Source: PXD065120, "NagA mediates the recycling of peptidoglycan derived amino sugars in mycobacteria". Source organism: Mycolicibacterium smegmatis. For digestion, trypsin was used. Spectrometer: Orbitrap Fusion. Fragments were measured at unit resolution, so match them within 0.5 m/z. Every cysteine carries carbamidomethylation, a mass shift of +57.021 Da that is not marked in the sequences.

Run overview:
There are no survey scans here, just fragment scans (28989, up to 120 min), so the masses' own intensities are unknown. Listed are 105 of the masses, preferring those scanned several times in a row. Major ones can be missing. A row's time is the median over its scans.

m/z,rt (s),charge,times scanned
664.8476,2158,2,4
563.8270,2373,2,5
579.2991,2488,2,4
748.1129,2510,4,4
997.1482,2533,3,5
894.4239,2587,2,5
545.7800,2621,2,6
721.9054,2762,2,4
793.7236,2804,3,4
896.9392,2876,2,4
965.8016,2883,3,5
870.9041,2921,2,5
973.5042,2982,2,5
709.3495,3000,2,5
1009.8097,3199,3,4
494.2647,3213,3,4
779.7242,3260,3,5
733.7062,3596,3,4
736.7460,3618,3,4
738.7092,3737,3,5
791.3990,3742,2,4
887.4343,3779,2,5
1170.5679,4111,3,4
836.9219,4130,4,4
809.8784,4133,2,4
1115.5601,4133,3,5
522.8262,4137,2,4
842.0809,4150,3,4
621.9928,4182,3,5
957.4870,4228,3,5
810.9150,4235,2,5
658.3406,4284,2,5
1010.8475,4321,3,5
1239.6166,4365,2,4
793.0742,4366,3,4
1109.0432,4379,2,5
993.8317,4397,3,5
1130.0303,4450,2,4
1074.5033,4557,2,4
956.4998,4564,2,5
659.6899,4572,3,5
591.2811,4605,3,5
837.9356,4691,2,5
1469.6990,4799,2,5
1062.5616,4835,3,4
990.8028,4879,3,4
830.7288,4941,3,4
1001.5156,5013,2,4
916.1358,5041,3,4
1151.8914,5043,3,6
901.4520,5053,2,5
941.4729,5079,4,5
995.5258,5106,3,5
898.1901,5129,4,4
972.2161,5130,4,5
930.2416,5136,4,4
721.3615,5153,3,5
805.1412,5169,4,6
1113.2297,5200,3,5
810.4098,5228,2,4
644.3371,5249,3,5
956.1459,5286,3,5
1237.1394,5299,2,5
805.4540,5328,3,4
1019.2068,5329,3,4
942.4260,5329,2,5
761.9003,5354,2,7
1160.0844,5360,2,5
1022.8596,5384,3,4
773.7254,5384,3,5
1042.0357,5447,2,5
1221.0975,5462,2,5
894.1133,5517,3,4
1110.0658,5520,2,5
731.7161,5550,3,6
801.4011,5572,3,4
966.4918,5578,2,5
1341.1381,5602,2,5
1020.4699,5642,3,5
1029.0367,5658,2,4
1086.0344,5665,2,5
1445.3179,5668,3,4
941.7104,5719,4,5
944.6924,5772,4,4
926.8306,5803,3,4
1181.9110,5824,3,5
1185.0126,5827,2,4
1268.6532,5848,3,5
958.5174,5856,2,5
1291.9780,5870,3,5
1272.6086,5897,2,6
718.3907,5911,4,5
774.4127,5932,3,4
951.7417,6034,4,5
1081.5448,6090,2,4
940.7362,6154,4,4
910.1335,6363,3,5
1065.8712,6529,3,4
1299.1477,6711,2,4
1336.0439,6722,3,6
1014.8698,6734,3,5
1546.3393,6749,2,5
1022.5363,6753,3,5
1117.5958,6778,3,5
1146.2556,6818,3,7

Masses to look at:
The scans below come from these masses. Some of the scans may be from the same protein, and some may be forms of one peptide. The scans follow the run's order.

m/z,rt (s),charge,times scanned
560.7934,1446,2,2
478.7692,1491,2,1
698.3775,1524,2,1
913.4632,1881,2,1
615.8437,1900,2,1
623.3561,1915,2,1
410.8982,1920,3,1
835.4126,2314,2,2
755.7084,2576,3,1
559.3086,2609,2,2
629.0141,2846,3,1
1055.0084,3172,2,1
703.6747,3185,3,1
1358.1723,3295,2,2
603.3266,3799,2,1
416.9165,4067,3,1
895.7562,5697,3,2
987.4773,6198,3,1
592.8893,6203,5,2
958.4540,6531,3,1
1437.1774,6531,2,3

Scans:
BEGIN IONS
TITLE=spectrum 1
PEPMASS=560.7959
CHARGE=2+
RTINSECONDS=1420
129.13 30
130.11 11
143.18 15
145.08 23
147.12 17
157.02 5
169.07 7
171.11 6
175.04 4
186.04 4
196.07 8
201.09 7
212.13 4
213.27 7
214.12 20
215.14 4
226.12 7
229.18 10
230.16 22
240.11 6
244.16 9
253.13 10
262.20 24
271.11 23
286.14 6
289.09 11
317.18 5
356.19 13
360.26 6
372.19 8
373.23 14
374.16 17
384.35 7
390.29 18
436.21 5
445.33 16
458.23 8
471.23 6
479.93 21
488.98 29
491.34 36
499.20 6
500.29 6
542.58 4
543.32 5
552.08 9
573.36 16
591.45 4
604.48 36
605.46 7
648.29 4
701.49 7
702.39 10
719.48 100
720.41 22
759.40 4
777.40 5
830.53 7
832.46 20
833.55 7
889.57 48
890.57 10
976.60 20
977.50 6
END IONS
Assignment: GSSGIDLTKDK
Confidence in the match: 99%
Source protein: Chaperone protein DnaK (dnaK, A0QQC8)
What each peak is: 129.13 = y1-H2O, 145.08 = b2, 147.12 = y1, 214.12 = b3-H2O, 244.16 = y2-H2O, 262.20 = y2, 271.11 = b4-H2O, 289.09 = b4, 360.26 = y6++, 372.19 = y3-H2O, 373.23 = y3-NH3, 384.35 = b5-H2O, 390.29 = y3, 445.33 = y8++, 479.93 = y9-H2O++, 488.98 = y9++, 491.34 = y4, 499.20 = b6-H2O, 500.29 = b6-NH3, 552.08 = prec-H2O++, 604.48 = y5, 605.46 = y5 M+1, 701.49 = y6-H2O, 702.39 = y6-NH3, 719.48 = y6, 720.41 = y6 M+1, 832.46 = y7, 833.55 = y7 M+1, 889.57 = y8, 890.57 = y8 M+1, 976.60 = y9, 977.50 = y9 M+1

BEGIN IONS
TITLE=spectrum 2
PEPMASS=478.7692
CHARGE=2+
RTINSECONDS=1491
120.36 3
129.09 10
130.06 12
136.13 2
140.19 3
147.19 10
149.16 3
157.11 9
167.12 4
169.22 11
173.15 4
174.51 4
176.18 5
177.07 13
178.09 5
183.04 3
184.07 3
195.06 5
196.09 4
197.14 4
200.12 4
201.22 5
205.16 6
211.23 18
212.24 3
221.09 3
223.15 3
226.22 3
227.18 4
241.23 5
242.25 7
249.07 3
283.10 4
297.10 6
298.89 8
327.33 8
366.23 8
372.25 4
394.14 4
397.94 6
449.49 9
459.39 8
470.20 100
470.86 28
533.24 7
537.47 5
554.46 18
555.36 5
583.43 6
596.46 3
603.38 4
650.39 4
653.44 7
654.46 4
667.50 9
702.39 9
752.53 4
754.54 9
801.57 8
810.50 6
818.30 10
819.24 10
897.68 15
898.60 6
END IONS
Assignment: GFVGHGAALK
Confidence in the match: 99%
Source protein: ABC-type quaternary amine transporter (MSMEG_2926, A0QWF7)
What each peak is: 129.09 = y1-H2O, 130.06 = y1-NH3, 147.19 = y1, 177.07 = a2, 205.16 = b2, 242.25 = y2-H2O, 298.89 = y6++, 459.39 = y5, 470.20 = prec-H2O++, 596.46 = y6, 653.44 = y7, 654.46 = y7 M+1, 752.53 = y8, 810.50 = b9

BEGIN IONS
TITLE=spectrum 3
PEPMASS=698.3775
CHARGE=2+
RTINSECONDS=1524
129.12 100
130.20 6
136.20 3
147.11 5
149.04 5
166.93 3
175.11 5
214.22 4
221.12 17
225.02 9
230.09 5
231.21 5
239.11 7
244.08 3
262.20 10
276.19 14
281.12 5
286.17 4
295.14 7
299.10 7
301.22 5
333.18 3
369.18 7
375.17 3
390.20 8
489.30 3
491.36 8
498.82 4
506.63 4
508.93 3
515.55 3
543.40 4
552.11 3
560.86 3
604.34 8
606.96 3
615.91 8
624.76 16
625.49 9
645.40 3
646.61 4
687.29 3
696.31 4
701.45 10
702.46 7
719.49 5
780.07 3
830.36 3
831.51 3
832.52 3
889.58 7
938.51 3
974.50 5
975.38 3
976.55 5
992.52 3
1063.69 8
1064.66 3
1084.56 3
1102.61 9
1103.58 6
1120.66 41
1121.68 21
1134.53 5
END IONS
Relative to scan 1, the neutral mass is about 275.16 Da heavier. Shared peaks include that scan's y1, y2, y3, y4, y5, y6, y8 and y9.
Assignment: FKGSSGIDLTKDK
Confidence in the match: 99%
Source protein: Chaperone protein DnaK (dnaK, A0QQC8)
What each peak is: 129.12 = y1-H2O, 147.11 = y1, 262.20 = y2, 276.19 = b2, 333.18 = b3, 390.20 = y3, 489.30 = b5-H2O, 491.36 = y4, 560.86 = y11++, 604.34 = y5, 615.91 = y12-H2O++, 624.76 = y12++, 701.45 = y6-H2O, 719.49 = y6, 889.58 = y8, 976.55 = y9, 1063.69 = y10, 1064.66 = y10 M+1, 1102.61 = y11-H2O, 1120.66 = y11, 1121.68 = y11 M+1

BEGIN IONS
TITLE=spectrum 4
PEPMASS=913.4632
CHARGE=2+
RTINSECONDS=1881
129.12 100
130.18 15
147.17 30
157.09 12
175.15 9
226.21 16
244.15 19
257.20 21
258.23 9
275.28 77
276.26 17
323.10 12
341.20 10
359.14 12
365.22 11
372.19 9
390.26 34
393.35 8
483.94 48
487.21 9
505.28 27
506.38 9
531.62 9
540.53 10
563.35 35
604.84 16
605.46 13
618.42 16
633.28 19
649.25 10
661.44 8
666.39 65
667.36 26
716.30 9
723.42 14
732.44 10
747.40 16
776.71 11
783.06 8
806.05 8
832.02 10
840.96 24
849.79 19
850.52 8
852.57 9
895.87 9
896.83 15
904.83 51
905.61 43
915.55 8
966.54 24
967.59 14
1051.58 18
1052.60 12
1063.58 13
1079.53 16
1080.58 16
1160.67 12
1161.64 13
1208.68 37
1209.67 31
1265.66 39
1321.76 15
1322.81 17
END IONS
Assignment: RHVGTDWNIEIDDKK
Confidence in the match: 99%
Source protein: Chaperone protein DnaK (dnaK, A0QQC8)
What each peak is: 129.12 = a1 or y1-H2O, 147.17 = y1, 257.20 = y2-H2O, 275.28 = y2, 365.22 = a3, 390.26 = y3, 393.35 = b3, 483.94 = b8++, 505.28 = y4, 506.38 = y4 M+1, 540.53 = b9++, 604.84 = b10++, 618.42 = y5, 661.44 = b11++, 666.39 = b6, 667.36 = b6 M+1, 747.40 = y6, 852.57 = b7, 904.83 = prec-H2O++, 966.54 = b8, 967.59 = b8 M+1, 1051.58 = a9, 1079.53 = b9, 1160.67 = y9, 1208.68 = b10, 1209.67 = b10 M+1, 1321.76 = b11

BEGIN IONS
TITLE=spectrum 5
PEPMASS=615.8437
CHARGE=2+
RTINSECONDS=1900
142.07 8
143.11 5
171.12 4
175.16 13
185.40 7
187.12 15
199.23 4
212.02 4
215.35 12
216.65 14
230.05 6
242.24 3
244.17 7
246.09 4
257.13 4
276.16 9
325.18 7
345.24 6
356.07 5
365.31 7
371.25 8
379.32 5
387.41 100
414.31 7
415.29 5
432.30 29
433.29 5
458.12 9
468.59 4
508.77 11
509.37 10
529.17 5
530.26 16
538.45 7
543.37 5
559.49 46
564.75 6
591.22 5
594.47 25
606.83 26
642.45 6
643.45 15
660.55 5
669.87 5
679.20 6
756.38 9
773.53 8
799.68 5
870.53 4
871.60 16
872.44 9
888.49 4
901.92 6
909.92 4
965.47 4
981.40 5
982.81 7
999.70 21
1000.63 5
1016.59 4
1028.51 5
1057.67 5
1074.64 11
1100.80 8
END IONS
Assignment: ITQDLLDRTR
Confidence in the match: 99%
Source protein: Chaperone protein DnaK (dnaK, A0QQC8)
What each peak is: 175.16 = y1, 187.12 = a2, 215.35 = b2, 276.16 = y2, 325.18 = b3-H2O, 387.41 = y6++, 414.31 = y3-H2O, 432.30 = y3, 433.29 = y3 M+1, 458.12 = b4, 508.77 = y8++, 530.26 = y4-NH3, 543.37 = a5, 559.49 = y9++, 606.83 = prec-H2O++, 642.45 = y5-H2O, 643.45 = y5-NH3, 660.55 = y5, 756.38 = y6-NH3, 773.53 = y6, 870.53 = y7-H2O, 888.49 = y7, 1016.59 = y8

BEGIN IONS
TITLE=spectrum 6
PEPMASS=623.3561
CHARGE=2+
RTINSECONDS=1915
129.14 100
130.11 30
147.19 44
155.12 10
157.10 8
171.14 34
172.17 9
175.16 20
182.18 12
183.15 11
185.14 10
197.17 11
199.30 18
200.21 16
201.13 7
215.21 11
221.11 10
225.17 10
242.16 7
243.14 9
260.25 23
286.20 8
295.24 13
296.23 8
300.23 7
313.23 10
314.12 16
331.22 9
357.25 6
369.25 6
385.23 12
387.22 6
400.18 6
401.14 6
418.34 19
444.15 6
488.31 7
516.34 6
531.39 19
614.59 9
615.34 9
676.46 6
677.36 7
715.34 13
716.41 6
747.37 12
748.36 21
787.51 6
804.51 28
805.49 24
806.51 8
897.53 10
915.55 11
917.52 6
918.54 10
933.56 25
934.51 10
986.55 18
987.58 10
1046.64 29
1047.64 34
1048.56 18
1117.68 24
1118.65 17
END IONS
Assignment: KALEGTDISAIK
Confidence in the match: 99%
Source protein: Chaperone protein DnaK (dnaK, A0QQC8)
What each peak is: 129.14 = y1-H2O, 147.19 = y1, 182.18 = b2-H2O, 200.21 = b2, 242.16 = y2-H2O, 260.25 = y2, 295.24 = b3-H2O, 313.23 = b3, 331.22 = y3, 400.18 = y4-H2O, 418.34 = y4, 531.39 = y5, 614.59 = prec-H2O++, 715.34 = b7, 716.41 = b7 M+1, 747.37 = y7, 787.51 = y8-NH3, 804.51 = y8, 897.53 = b9-H2O, 915.55 = b9, 933.56 = y9, 934.51 = y9 M+1, 986.55 = b10, 987.58 = b10 M+1, 1046.64 = y10, 1117.68 = y11, 1118.65 = y11 M+1

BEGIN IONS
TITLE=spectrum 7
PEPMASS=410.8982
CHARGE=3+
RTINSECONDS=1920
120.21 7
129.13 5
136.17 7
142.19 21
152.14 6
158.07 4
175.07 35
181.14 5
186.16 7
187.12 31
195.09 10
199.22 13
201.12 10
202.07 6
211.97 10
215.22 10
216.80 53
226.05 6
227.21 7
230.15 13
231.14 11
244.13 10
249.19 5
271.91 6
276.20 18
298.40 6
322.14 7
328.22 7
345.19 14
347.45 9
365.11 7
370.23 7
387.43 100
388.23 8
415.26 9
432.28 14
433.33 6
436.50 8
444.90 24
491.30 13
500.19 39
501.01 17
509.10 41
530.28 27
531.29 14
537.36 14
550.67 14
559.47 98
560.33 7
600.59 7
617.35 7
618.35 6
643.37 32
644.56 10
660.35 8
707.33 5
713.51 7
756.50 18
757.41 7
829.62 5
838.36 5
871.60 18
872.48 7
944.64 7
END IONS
The same neutral mass as scan 5, at another charge and at about the same time. Recurring here: that scan's b2, y1, y2, y3, y5, y6++, y8++ and y9++.
Assignment: ITQDLLDRTR
Confidence in the match: 99%
Source protein: Chaperone protein DnaK (dnaK, A0QQC8)
What each peak is: 158.07 = y1-NH3, 175.07 = y1, 187.12 = a2, 215.22 = b2, 216.80 = y3++, 276.20 = y2, 387.43 = y6++, 415.26 = y3-NH3, 432.28 = y3, 444.90 = y7++, 509.10 = y8++, 530.28 = y4-NH3, 559.47 = y9++, 660.35 = y5

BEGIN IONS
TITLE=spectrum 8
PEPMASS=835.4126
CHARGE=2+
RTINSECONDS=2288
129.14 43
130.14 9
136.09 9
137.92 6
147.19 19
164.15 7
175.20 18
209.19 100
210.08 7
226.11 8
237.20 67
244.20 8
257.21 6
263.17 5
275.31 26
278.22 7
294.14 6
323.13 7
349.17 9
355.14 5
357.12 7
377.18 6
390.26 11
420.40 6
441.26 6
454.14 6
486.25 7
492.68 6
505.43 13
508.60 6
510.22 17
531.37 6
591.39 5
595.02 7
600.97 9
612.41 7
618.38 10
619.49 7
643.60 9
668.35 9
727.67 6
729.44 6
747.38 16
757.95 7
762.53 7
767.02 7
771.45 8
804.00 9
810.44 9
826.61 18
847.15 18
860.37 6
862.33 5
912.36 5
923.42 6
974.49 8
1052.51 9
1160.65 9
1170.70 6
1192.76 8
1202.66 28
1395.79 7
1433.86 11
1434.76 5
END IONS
Compared with scan 4, the neutral mass is about 156.10 Da lighter. Recurring here: scan 4's y1, y2, y3, y4, y5, y6 and y9. Moved by the same mass: that scan's b3 to 237.20 (b2 here), b6 to 510.22 (b5 here), b8 to 810.44 (b7 here), b9 to 923.42 (b8 here), b10 to 1052.51 (b9 here).
Assignment: HVGTDWNIEIDDKK
Confidence in the match: 99%
Source protein: Chaperone protein DnaK (dnaK, A0QQC8)
What each peak is: 129.14 = y1-H2O, 147.19 = y1, 209.19 = a2, 237.20 = b2, 257.21 = y2-H2O, 275.31 = y2, 294.14 = b3, 377.18 = b4-H2O, 390.26 = y3, 505.43 = y4, 510.22 = b5, 618.38 = y5, 668.35 = a6, 729.44 = y6-H2O, 747.38 = y6, 757.95 = y13-H2O++, 767.02 = y13++, 810.44 = b7, 826.61 = prec-H2O++, 923.42 = b8, 974.49 = y8, 1052.51 = b9, 1160.65 = y9, 1395.79 = b12, 1433.86 = y12, 1434.76 = y12 M+1

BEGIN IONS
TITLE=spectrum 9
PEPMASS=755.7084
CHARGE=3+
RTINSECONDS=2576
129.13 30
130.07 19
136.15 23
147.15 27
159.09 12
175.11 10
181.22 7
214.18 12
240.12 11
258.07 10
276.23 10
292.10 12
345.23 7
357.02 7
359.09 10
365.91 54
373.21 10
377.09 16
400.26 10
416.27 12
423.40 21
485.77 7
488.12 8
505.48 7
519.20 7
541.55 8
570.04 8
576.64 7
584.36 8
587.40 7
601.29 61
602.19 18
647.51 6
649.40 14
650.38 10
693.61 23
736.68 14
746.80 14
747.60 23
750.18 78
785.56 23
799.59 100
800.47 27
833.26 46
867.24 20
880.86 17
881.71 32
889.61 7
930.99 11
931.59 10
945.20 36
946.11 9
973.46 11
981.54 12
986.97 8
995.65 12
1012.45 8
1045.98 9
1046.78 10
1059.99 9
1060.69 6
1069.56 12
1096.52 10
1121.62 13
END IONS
Assignment: REEADVRNQAESLVYQTEK
Confidence in the match: 99%
Source protein: Chaperone protein DnaK (dnaK, A0QQC8)
What each peak is: 129.13 = a1 or y1-H2O, 136.15 = Y immonium, 147.15 = y1, 258.07 = a2 or y2-H2O, 276.23 = y2, 377.09 = y3, 485.77 = b8++, 505.48 = y4, 601.29 = b5, 602.19 = b5 M+1, 693.61 = b12++, 799.59 = b14++, 833.26 = y14++, 880.86 = b15++, 945.20 = b16++, 995.65 = b17++, 1059.99 = b18++, 1096.52 = y9

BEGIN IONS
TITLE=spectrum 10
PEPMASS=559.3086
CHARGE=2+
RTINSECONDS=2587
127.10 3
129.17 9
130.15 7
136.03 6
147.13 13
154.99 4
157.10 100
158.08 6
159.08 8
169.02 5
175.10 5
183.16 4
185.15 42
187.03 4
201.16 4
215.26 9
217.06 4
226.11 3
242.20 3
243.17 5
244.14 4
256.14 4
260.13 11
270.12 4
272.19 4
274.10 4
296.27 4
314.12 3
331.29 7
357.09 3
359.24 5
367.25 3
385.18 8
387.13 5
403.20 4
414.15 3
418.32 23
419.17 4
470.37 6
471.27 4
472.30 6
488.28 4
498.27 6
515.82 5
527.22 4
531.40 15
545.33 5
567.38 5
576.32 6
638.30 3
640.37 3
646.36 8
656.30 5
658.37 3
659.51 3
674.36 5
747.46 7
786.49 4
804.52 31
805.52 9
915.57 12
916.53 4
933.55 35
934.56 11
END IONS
Compared with scan 6, the neutral mass is about 128.10 Da lighter. Shared peaks include that scan's y1, y2, y3, y4, y5, y7, y8 and y9. Shifted by that mass: scan 6's b3 to 185.15 (b2 here).
Assignment: ALEGTDISAIK
Confidence in the match: 99%
Source protein: Chaperone protein DnaK (dnaK, A0QQC8)
What each peak is: 129.17 = y1-H2O, 147.13 = y1, 157.10 = a2, 185.15 = b2, 242.20 = y2-H2O, 260.13 = y2, 296.27 = b3-H2O, 331.29 = y3, 418.32 = y4, 419.17 = y4 M+1, 472.30 = b5, 531.40 = y5, 646.36 = y6, 747.46 = y7, 786.49 = y8-H2O, 804.52 = y8, 805.52 = y8 M+1, 915.57 = y9-H2O, 933.55 = y9, 934.56 = y9 M+1

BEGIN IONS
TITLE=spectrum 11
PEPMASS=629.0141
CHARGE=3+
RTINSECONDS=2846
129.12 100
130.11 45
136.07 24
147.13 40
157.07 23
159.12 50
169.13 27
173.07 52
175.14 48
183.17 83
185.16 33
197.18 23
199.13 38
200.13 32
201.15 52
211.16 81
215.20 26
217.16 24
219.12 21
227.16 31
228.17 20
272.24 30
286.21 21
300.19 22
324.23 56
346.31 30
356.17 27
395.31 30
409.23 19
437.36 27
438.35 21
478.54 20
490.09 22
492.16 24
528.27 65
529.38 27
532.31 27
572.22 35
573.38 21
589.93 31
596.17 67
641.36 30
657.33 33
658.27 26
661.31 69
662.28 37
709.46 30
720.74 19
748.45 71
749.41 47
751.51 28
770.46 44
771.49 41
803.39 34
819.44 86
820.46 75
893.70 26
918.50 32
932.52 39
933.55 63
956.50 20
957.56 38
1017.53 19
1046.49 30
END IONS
Assignment: VPEETLAKVDSAIADAKK
Confidence in the match: 99%
Source protein: Chaperone protein DnaK (dnaK, A0QQC8)
What each peak is: 129.12 = y1-H2O, 147.13 = y1, 169.13 = a2, 197.18 = b2, 346.31 = y3, 532.31 = y5, 596.17 = y17+++, 770.46 = b15++, 803.39 = y8, 893.70 = y17++, 918.50 = y9, 1017.53 = y10

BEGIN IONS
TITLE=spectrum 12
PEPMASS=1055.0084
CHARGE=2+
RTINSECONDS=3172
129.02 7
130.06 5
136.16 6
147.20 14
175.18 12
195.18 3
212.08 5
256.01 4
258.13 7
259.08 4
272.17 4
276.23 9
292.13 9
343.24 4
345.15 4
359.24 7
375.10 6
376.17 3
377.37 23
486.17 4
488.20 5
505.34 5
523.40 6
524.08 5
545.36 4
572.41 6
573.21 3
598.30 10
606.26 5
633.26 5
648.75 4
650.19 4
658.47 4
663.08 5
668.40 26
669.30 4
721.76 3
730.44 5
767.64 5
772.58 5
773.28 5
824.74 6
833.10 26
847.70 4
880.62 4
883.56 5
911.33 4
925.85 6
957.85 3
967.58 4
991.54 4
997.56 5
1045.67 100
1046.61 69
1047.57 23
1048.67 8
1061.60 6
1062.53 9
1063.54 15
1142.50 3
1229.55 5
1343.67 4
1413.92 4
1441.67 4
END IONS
Compared with scan 9, the neutral mass is about 156.10 Da lighter. Recurring here: scan 9's y1, y2, y3, y4 and y14++.
Assignment: EEADVRNQAESLVYQTEK
Confidence in the match: 99%
Source protein: Chaperone protein DnaK (dnaK, A0QQC8)
What each peak is: 136.16 = Y immonium, 147.20 = y1, 258.13 = y2-H2O, 276.23 = y2, 359.24 = y3-H2O, 377.37 = y3, 488.20 = y4-NH3, 505.34 = y4, 668.40 = y5, 669.30 = y5 M+1, 767.64 = y6, 833.10 = y14++, 880.62 = y7, 967.58 = y8, 1045.67 = prec-H2O++, 1142.50 = b10, 1229.55 = b11, 1441.67 = b13

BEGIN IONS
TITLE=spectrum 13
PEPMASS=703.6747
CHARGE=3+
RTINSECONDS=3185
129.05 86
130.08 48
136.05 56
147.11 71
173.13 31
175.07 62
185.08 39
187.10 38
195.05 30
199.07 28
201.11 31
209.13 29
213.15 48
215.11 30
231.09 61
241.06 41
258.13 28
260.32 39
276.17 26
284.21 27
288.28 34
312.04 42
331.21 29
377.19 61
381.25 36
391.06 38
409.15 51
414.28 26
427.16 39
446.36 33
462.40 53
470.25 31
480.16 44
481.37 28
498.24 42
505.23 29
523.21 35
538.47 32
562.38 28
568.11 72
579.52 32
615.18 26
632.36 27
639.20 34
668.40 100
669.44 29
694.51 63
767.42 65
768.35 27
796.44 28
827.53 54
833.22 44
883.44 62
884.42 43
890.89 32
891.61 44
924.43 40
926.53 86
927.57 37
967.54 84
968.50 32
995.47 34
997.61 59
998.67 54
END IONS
The same neutral mass as scan 12, in a different charge state and at about the same time. Shared peaks include that scan's y1, y2, y3, y4, y5, y6, y8 and y14++.
Assignment: EEADVRNQAESLVYQTEK
Confidence in the match: 99%
Source protein: Chaperone protein DnaK (dnaK, A0QQC8)
What each peak is: 136.05 = Y immonium, 147.11 = y1, 231.09 = a2, 258.13 = y2-H2O, 276.17 = y2, 377.19 = y3, 505.23 = y4, 615.18 = b11++, 668.40 = y5, 669.44 = y5 M+1, 767.42 = y6, 768.35 = y6 M+1, 796.44 = b7-H2O, 833.22 = y14++, 967.54 = y8, 968.50 = y8 M+1

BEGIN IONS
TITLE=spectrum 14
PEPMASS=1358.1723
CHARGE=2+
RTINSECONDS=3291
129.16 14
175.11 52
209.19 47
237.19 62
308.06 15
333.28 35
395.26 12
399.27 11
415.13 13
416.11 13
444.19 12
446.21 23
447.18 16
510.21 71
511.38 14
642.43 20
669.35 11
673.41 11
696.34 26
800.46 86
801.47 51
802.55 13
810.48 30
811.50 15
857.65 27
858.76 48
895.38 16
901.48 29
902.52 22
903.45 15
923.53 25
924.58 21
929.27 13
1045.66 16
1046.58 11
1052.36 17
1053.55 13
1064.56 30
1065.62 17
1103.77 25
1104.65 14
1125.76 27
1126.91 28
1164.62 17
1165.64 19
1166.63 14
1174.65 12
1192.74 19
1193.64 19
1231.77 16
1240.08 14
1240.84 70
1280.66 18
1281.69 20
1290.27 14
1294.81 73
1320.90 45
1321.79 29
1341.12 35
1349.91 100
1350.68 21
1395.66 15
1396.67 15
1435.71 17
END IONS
Relative to scan 8, this peptide measures about 1045.52 Da heavier. The peaks in common include scan 8's b2, b5, b7, b8, b9 and b12. Moved by the same mass: scan 8's y1 to 1192.74 (y10 here), y2 to 1320.90 (y11 here), y3 to 1435.71 (y12 here).
Assignment: HVGTDWNIEIDDKKYTPQEISAR
Confidence in the match: 99%
Source protein: Chaperone protein DnaK (dnaK, A0QQC8)
What each peak is: 175.11 = y1, 209.19 = a2, 237.19 = b2, 333.28 = y3, 395.26 = b4, 446.21 = y4, 510.21 = b5, 511.38 = b5 M+1, 696.34 = b6, 800.46 = y7, 801.47 = y7 M+1, 810.48 = b7, 811.50 = b7 M+1, 895.38 = a8, 901.48 = y8, 923.53 = b8, 1052.36 = b9, 1053.55 = b9 M+1, 1064.56 = y9, 1065.62 = y9 M+1, 1103.77 = y18++, 1165.64 = b10, 1166.63 = b10 M+1, 1174.65 = y10-H2O, 1192.74 = y10, 1240.08 = y21++, 1280.66 = b11, 1320.90 = y11, 1321.79 = y11 M+1, 1395.66 = b12, 1396.67 = b12 M+1, 1435.71 = y12

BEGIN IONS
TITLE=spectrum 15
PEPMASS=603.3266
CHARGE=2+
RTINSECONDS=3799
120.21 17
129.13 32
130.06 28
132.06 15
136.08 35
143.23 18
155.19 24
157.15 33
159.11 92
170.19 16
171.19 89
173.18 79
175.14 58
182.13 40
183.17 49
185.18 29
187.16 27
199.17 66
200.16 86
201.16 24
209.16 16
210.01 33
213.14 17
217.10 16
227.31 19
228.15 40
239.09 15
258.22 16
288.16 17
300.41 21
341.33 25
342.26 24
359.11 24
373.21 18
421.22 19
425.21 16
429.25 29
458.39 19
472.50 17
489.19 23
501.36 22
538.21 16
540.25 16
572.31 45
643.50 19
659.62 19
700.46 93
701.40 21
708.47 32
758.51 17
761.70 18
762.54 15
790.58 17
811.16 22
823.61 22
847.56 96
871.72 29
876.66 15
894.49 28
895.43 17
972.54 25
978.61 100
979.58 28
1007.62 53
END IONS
Assignment: QVMFGAAAAALR
Confidence in the match: 99%
Source protein: Enoyl-CoA hydratase/isomerase (MSMEI_6380, I7GFX0)
What each peak is: 120.21 = F immonium, 157.15 = y1-H2O, 175.14 = y1, 200.16 = a2, 228.15 = b2, 288.16 = y2, 341.33 = y3-H2O or b3-H2O, 359.11 = b3 or y3, 489.19 = b4-NH3, 501.36 = y5, 572.31 = y6, 643.50 = y7, 700.46 = y8, 701.40 = y8 M+1, 758.51 = b8-H2O, 847.56 = y9, 978.61 = y10, 979.58 = y10 M+1

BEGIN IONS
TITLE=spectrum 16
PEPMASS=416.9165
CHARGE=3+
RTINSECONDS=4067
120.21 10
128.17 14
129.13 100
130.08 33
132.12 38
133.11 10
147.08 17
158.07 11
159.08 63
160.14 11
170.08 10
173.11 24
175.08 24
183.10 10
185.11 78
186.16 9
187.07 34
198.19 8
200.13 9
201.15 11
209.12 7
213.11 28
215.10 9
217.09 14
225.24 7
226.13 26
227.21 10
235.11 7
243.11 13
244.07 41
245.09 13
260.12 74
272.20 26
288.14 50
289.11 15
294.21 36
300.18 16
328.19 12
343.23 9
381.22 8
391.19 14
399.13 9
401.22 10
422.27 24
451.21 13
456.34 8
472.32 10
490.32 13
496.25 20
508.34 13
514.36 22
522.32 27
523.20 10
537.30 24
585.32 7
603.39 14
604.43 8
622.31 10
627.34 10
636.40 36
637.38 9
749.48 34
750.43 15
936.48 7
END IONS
Assignment: IVTWLVDKFK
Confidence in the match: 99%
Source protein: Chaperone protein DnaK (dnaK, A0QQC8)
What each peak is: 120.21 = F immonium, 129.13 = y1-H2O, 147.08 = y1, 159.08 = W immonium, 185.11 = a2, 213.11 = b2, 294.21 = y2, 422.27 = y3, 472.32 = a4, 537.30 = y4, 585.32 = a5, 636.40 = y5, 637.38 = y5 M+1, 749.48 = y6, 750.43 = y6 M+1

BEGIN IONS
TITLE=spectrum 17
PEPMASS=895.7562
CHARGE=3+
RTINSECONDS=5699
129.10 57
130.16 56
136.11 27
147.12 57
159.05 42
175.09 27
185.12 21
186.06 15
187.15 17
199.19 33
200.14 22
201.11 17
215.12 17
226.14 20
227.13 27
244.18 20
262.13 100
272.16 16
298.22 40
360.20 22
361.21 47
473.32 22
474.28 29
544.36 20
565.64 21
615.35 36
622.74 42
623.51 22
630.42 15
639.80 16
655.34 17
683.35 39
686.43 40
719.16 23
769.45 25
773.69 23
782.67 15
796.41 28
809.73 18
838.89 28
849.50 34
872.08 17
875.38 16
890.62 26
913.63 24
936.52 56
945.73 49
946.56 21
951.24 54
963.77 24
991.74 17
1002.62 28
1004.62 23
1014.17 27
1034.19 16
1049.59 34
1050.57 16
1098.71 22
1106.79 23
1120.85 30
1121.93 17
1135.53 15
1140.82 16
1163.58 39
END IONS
Assignment: ATSGDNHLGGDDWDDRIVTWLVDK
Confidence in the match: 90%
Source protein: Chaperone protein DnaK (dnaK, A0QQC8)
What each peak is: 129.10 = y1-H2O, 147.12 = y1, 159.05 = W immonium, 244.18 = y2-H2O, 262.13 = y2, 361.21 = y3, 474.28 = y4, 683.35 = b7, 773.69 = y12++, 796.41 = b8, 809.73 = y21+++, 913.63 = b17++, 945.73 = y16++, 1004.62 = b19-H2O++, 1106.79 = b20++

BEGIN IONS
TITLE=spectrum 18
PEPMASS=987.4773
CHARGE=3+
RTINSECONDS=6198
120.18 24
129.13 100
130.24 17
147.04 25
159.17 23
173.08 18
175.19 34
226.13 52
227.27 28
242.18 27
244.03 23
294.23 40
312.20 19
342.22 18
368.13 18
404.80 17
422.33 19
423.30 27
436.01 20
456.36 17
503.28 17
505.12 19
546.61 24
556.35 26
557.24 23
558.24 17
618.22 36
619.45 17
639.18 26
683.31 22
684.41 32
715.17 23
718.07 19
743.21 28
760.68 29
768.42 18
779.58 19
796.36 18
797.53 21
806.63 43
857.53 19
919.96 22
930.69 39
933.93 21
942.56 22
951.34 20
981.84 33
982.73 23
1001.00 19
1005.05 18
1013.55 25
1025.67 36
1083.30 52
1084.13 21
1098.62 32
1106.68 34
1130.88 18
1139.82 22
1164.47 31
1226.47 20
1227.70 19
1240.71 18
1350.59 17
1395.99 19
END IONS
Compared with scan 17, the neutral mass is about 275.16 Da heavier. The peaks in common include scan 17's b7, b8, b20++ and y1. Shifted by that mass, divided by the ion's charge: scan 17's y16++ to 1083.30 (y18++ here).
Assignment: ATSGDNHLGGDDWDDRIVTWLVDKFK
Confidence in the match: 90%
Source protein: Chaperone protein DnaK (dnaK, A0QQC8)
What each peak is: 120.18 = F immonium, 129.13 = y1-H2O, 147.04 = y1, 159.17 = W immonium, 173.08 = b2, 242.18 = b3-H2O, 294.23 = y2, 342.22 = b7++, 422.33 = y3, 683.31 = b7, 684.41 = y16+++, 796.36 = b8, 981.84 = prec-H2O+++, 1013.55 = b19++, 1025.67 = b11, 1083.30 = y18++, 1106.68 = b20++, 1130.88 = y19-H2O++, 1139.82 = y19++

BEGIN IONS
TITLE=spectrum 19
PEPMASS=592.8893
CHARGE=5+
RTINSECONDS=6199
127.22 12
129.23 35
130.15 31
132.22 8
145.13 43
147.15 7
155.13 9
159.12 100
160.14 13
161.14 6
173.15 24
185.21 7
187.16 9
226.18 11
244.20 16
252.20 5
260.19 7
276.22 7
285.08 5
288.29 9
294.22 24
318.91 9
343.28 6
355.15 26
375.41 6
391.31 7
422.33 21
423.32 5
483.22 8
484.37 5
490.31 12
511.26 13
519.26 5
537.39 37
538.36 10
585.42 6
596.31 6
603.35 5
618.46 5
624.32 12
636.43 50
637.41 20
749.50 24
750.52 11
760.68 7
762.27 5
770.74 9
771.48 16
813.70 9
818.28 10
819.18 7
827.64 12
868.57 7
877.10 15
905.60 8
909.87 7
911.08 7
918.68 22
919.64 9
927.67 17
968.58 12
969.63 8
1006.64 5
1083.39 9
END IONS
Same neutral mass as scan 18, at another charge and at about the same time. The peaks in common include that scan's b2, y1, y2, y3 and y18++.
Assignment: ATSGDNHLGGDDWDDRIVTWLVDKFK
Confidence in the match: 99%
Source protein: Chaperone protein DnaK (dnaK, A0QQC8)
What each peak is: 129.23 = y1-H2O, 145.13 = a2, 147.15 = y1, 155.13 = b2-H2O, 159.12 = W immonium, 173.15 = b2, 260.19 = b3, 276.22 = y2-H2O, 294.22 = y2, 318.91 = y5++, 375.41 = y6++, 422.33 = y3, 423.32 = y3 M+1, 537.39 = y4, 538.36 = y4 M+1, 618.46 = y5-H2O, 636.43 = y5, 637.41 = y5 M+1, 749.50 = y6, 750.52 = y6 M+1, 760.68 = y12++, 818.28 = y13++, 968.58 = y15++, 1083.39 = y18++

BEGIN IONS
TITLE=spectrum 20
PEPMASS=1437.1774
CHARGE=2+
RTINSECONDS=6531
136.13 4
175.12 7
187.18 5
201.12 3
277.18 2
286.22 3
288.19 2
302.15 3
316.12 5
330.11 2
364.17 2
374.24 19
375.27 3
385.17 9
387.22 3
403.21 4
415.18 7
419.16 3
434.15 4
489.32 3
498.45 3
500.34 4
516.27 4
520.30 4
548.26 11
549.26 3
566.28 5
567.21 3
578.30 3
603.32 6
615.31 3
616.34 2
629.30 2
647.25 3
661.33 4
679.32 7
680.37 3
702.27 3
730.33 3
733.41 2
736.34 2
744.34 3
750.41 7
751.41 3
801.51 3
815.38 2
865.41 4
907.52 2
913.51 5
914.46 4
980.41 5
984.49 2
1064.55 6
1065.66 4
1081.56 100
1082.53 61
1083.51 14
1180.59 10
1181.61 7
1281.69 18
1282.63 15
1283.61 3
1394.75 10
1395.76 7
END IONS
Assignment: DAESYLGEDITDAVITVPAYFNDAQR
Confidence in the match: 99%
Source protein: Chaperone protein DnaK (dnaK, A0QQC8)
What each peak is: 136.13 = Y immonium, 175.12 = y1, 187.18 = b2, 286.22 = y2-NH3, 288.19 = a3, 316.12 = b3, 374.24 = y3, 385.17 = b4-H2O, 403.21 = b4, 489.32 = y4, 548.26 = b5-H2O, 566.28 = b5, 603.32 = y5, 661.33 = b6-H2O, 679.32 = b6, 680.37 = b6 M+1, 733.41 = y6-NH3, 736.34 = b7, 750.41 = y6, 751.41 = y6 M+1, 865.41 = b8, 913.51 = y7, 980.41 = b9, 984.49 = y8, 1064.55 = y9-NH3, 1081.56 = y9, 1082.53 = y9 M+1, 1180.59 = y10, 1181.61 = y10 M+1, 1281.69 = y11, 1282.63 = y11 M+1, 1394.75 = y12, 1395.76 = y12 M+1

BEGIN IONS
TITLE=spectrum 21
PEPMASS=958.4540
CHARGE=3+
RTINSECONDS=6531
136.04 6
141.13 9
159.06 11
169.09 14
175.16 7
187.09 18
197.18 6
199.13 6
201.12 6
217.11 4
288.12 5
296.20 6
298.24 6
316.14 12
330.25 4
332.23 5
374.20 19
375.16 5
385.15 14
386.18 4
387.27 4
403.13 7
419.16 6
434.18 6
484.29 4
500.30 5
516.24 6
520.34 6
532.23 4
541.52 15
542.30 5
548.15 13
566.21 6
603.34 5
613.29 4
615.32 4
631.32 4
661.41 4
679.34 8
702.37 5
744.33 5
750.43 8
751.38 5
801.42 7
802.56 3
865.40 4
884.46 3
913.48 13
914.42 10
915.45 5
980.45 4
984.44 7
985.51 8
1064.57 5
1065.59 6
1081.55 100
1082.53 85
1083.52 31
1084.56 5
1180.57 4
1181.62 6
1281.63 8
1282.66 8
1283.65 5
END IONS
Same neutral mass as scan 20, at another charge and at about the same time. Shared peaks include scan 20's y3, y5, y6, y7, y8, y9, y10 and y11.
Assignment: DAESYLGEDITDAVITVPAYFNDAQR
Confidence in the match: 99%
Source protein: Chaperone protein DnaK (dnaK, A0QQC8)
What each peak is: 136.04 = Y immonium, 159.06 = a2, 169.09 = b2-H2O, 175.16 = y1, 187.09 = b2, 288.12 = a3, 316.14 = b3, 374.20 = y3, 385.15 = b4-H2O, 386.18 = b4-H2O M+1, 403.13 = b4, 541.52 = y9++, 548.15 = b5-H2O, 566.21 = b5, 603.34 = y5, 679.34 = b6, 750.43 = y6, 751.38 = y6 M+1, 865.40 = b8, 913.48 = y7, 980.45 = b9, 984.44 = y8, 1064.57 = y9-NH3, 1081.55 = y9, 1082.53 = y9 M+1, 1180.57 = y10, 1281.63 = y11, 1282.66 = y11 M+1

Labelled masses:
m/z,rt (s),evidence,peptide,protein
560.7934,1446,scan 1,GSSGIDLTKDK,dnaK
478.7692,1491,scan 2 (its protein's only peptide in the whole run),GFVGHGAALK,ABC-type quaternary amine transporter (A0QWF7) (rests on one peptide)
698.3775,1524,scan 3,FKGSSGIDLTKDK,dnaK
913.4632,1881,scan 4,RHVGTDWNIEIDDKK,dnaK
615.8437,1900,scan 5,ITQDLLDRTR,dnaK
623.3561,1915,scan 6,KALEGTDISAIK,dnaK
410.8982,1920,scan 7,ITQDLLDRTR,dnaK
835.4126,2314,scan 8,HVGTDWNIEIDDKK,dnaK
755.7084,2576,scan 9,REEADVRNQAESLVYQTEK,dnaK
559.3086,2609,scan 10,ALEGTDISAIK,dnaK
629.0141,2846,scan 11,VPEETLAKVDSAIADAKK,dnaK
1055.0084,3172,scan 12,EEADVRNQAESLVYQTEK,dnaK
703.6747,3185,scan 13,EEADVRNQAESLVYQTEK,dnaK
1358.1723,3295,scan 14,HVGTDWNIEIDDKKYTPQEISAR,dnaK
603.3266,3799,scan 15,QVMFGAAAAALR,Enoyl-CoA hydratase/isomerase (I7GFX0)
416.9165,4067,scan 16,IVTWLVDKFK,dnaK
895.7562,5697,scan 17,ATSGDNHLGGDDWDDRIVTWLVDK,dnaK
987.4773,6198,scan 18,ATSGDNHLGGDDWDDRIVTWLVDKFK,dnaK
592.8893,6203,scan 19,ATSGDNHLGGDDWDDRIVTWLVDKFK,dnaK
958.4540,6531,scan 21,DAESYLGEDITDAVITVPAYFNDAQR,dnaK
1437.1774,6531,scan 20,DAESYLGEDITDAVITVPAYFNDAQR,dnaK

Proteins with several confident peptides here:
- Scans 1, 3, 4, 5, 6, 7, 8, 9, 10, 11, 12, 13, 14, 16, 17, 18, 19, 20 and 21: 15 peptides of Chaperone protein DnaK (dnaK, A0QQC8). These scans cover residues 71-94, 102-127, 192-228, 281-290, 504-522 and 539-567 of its 622 residues.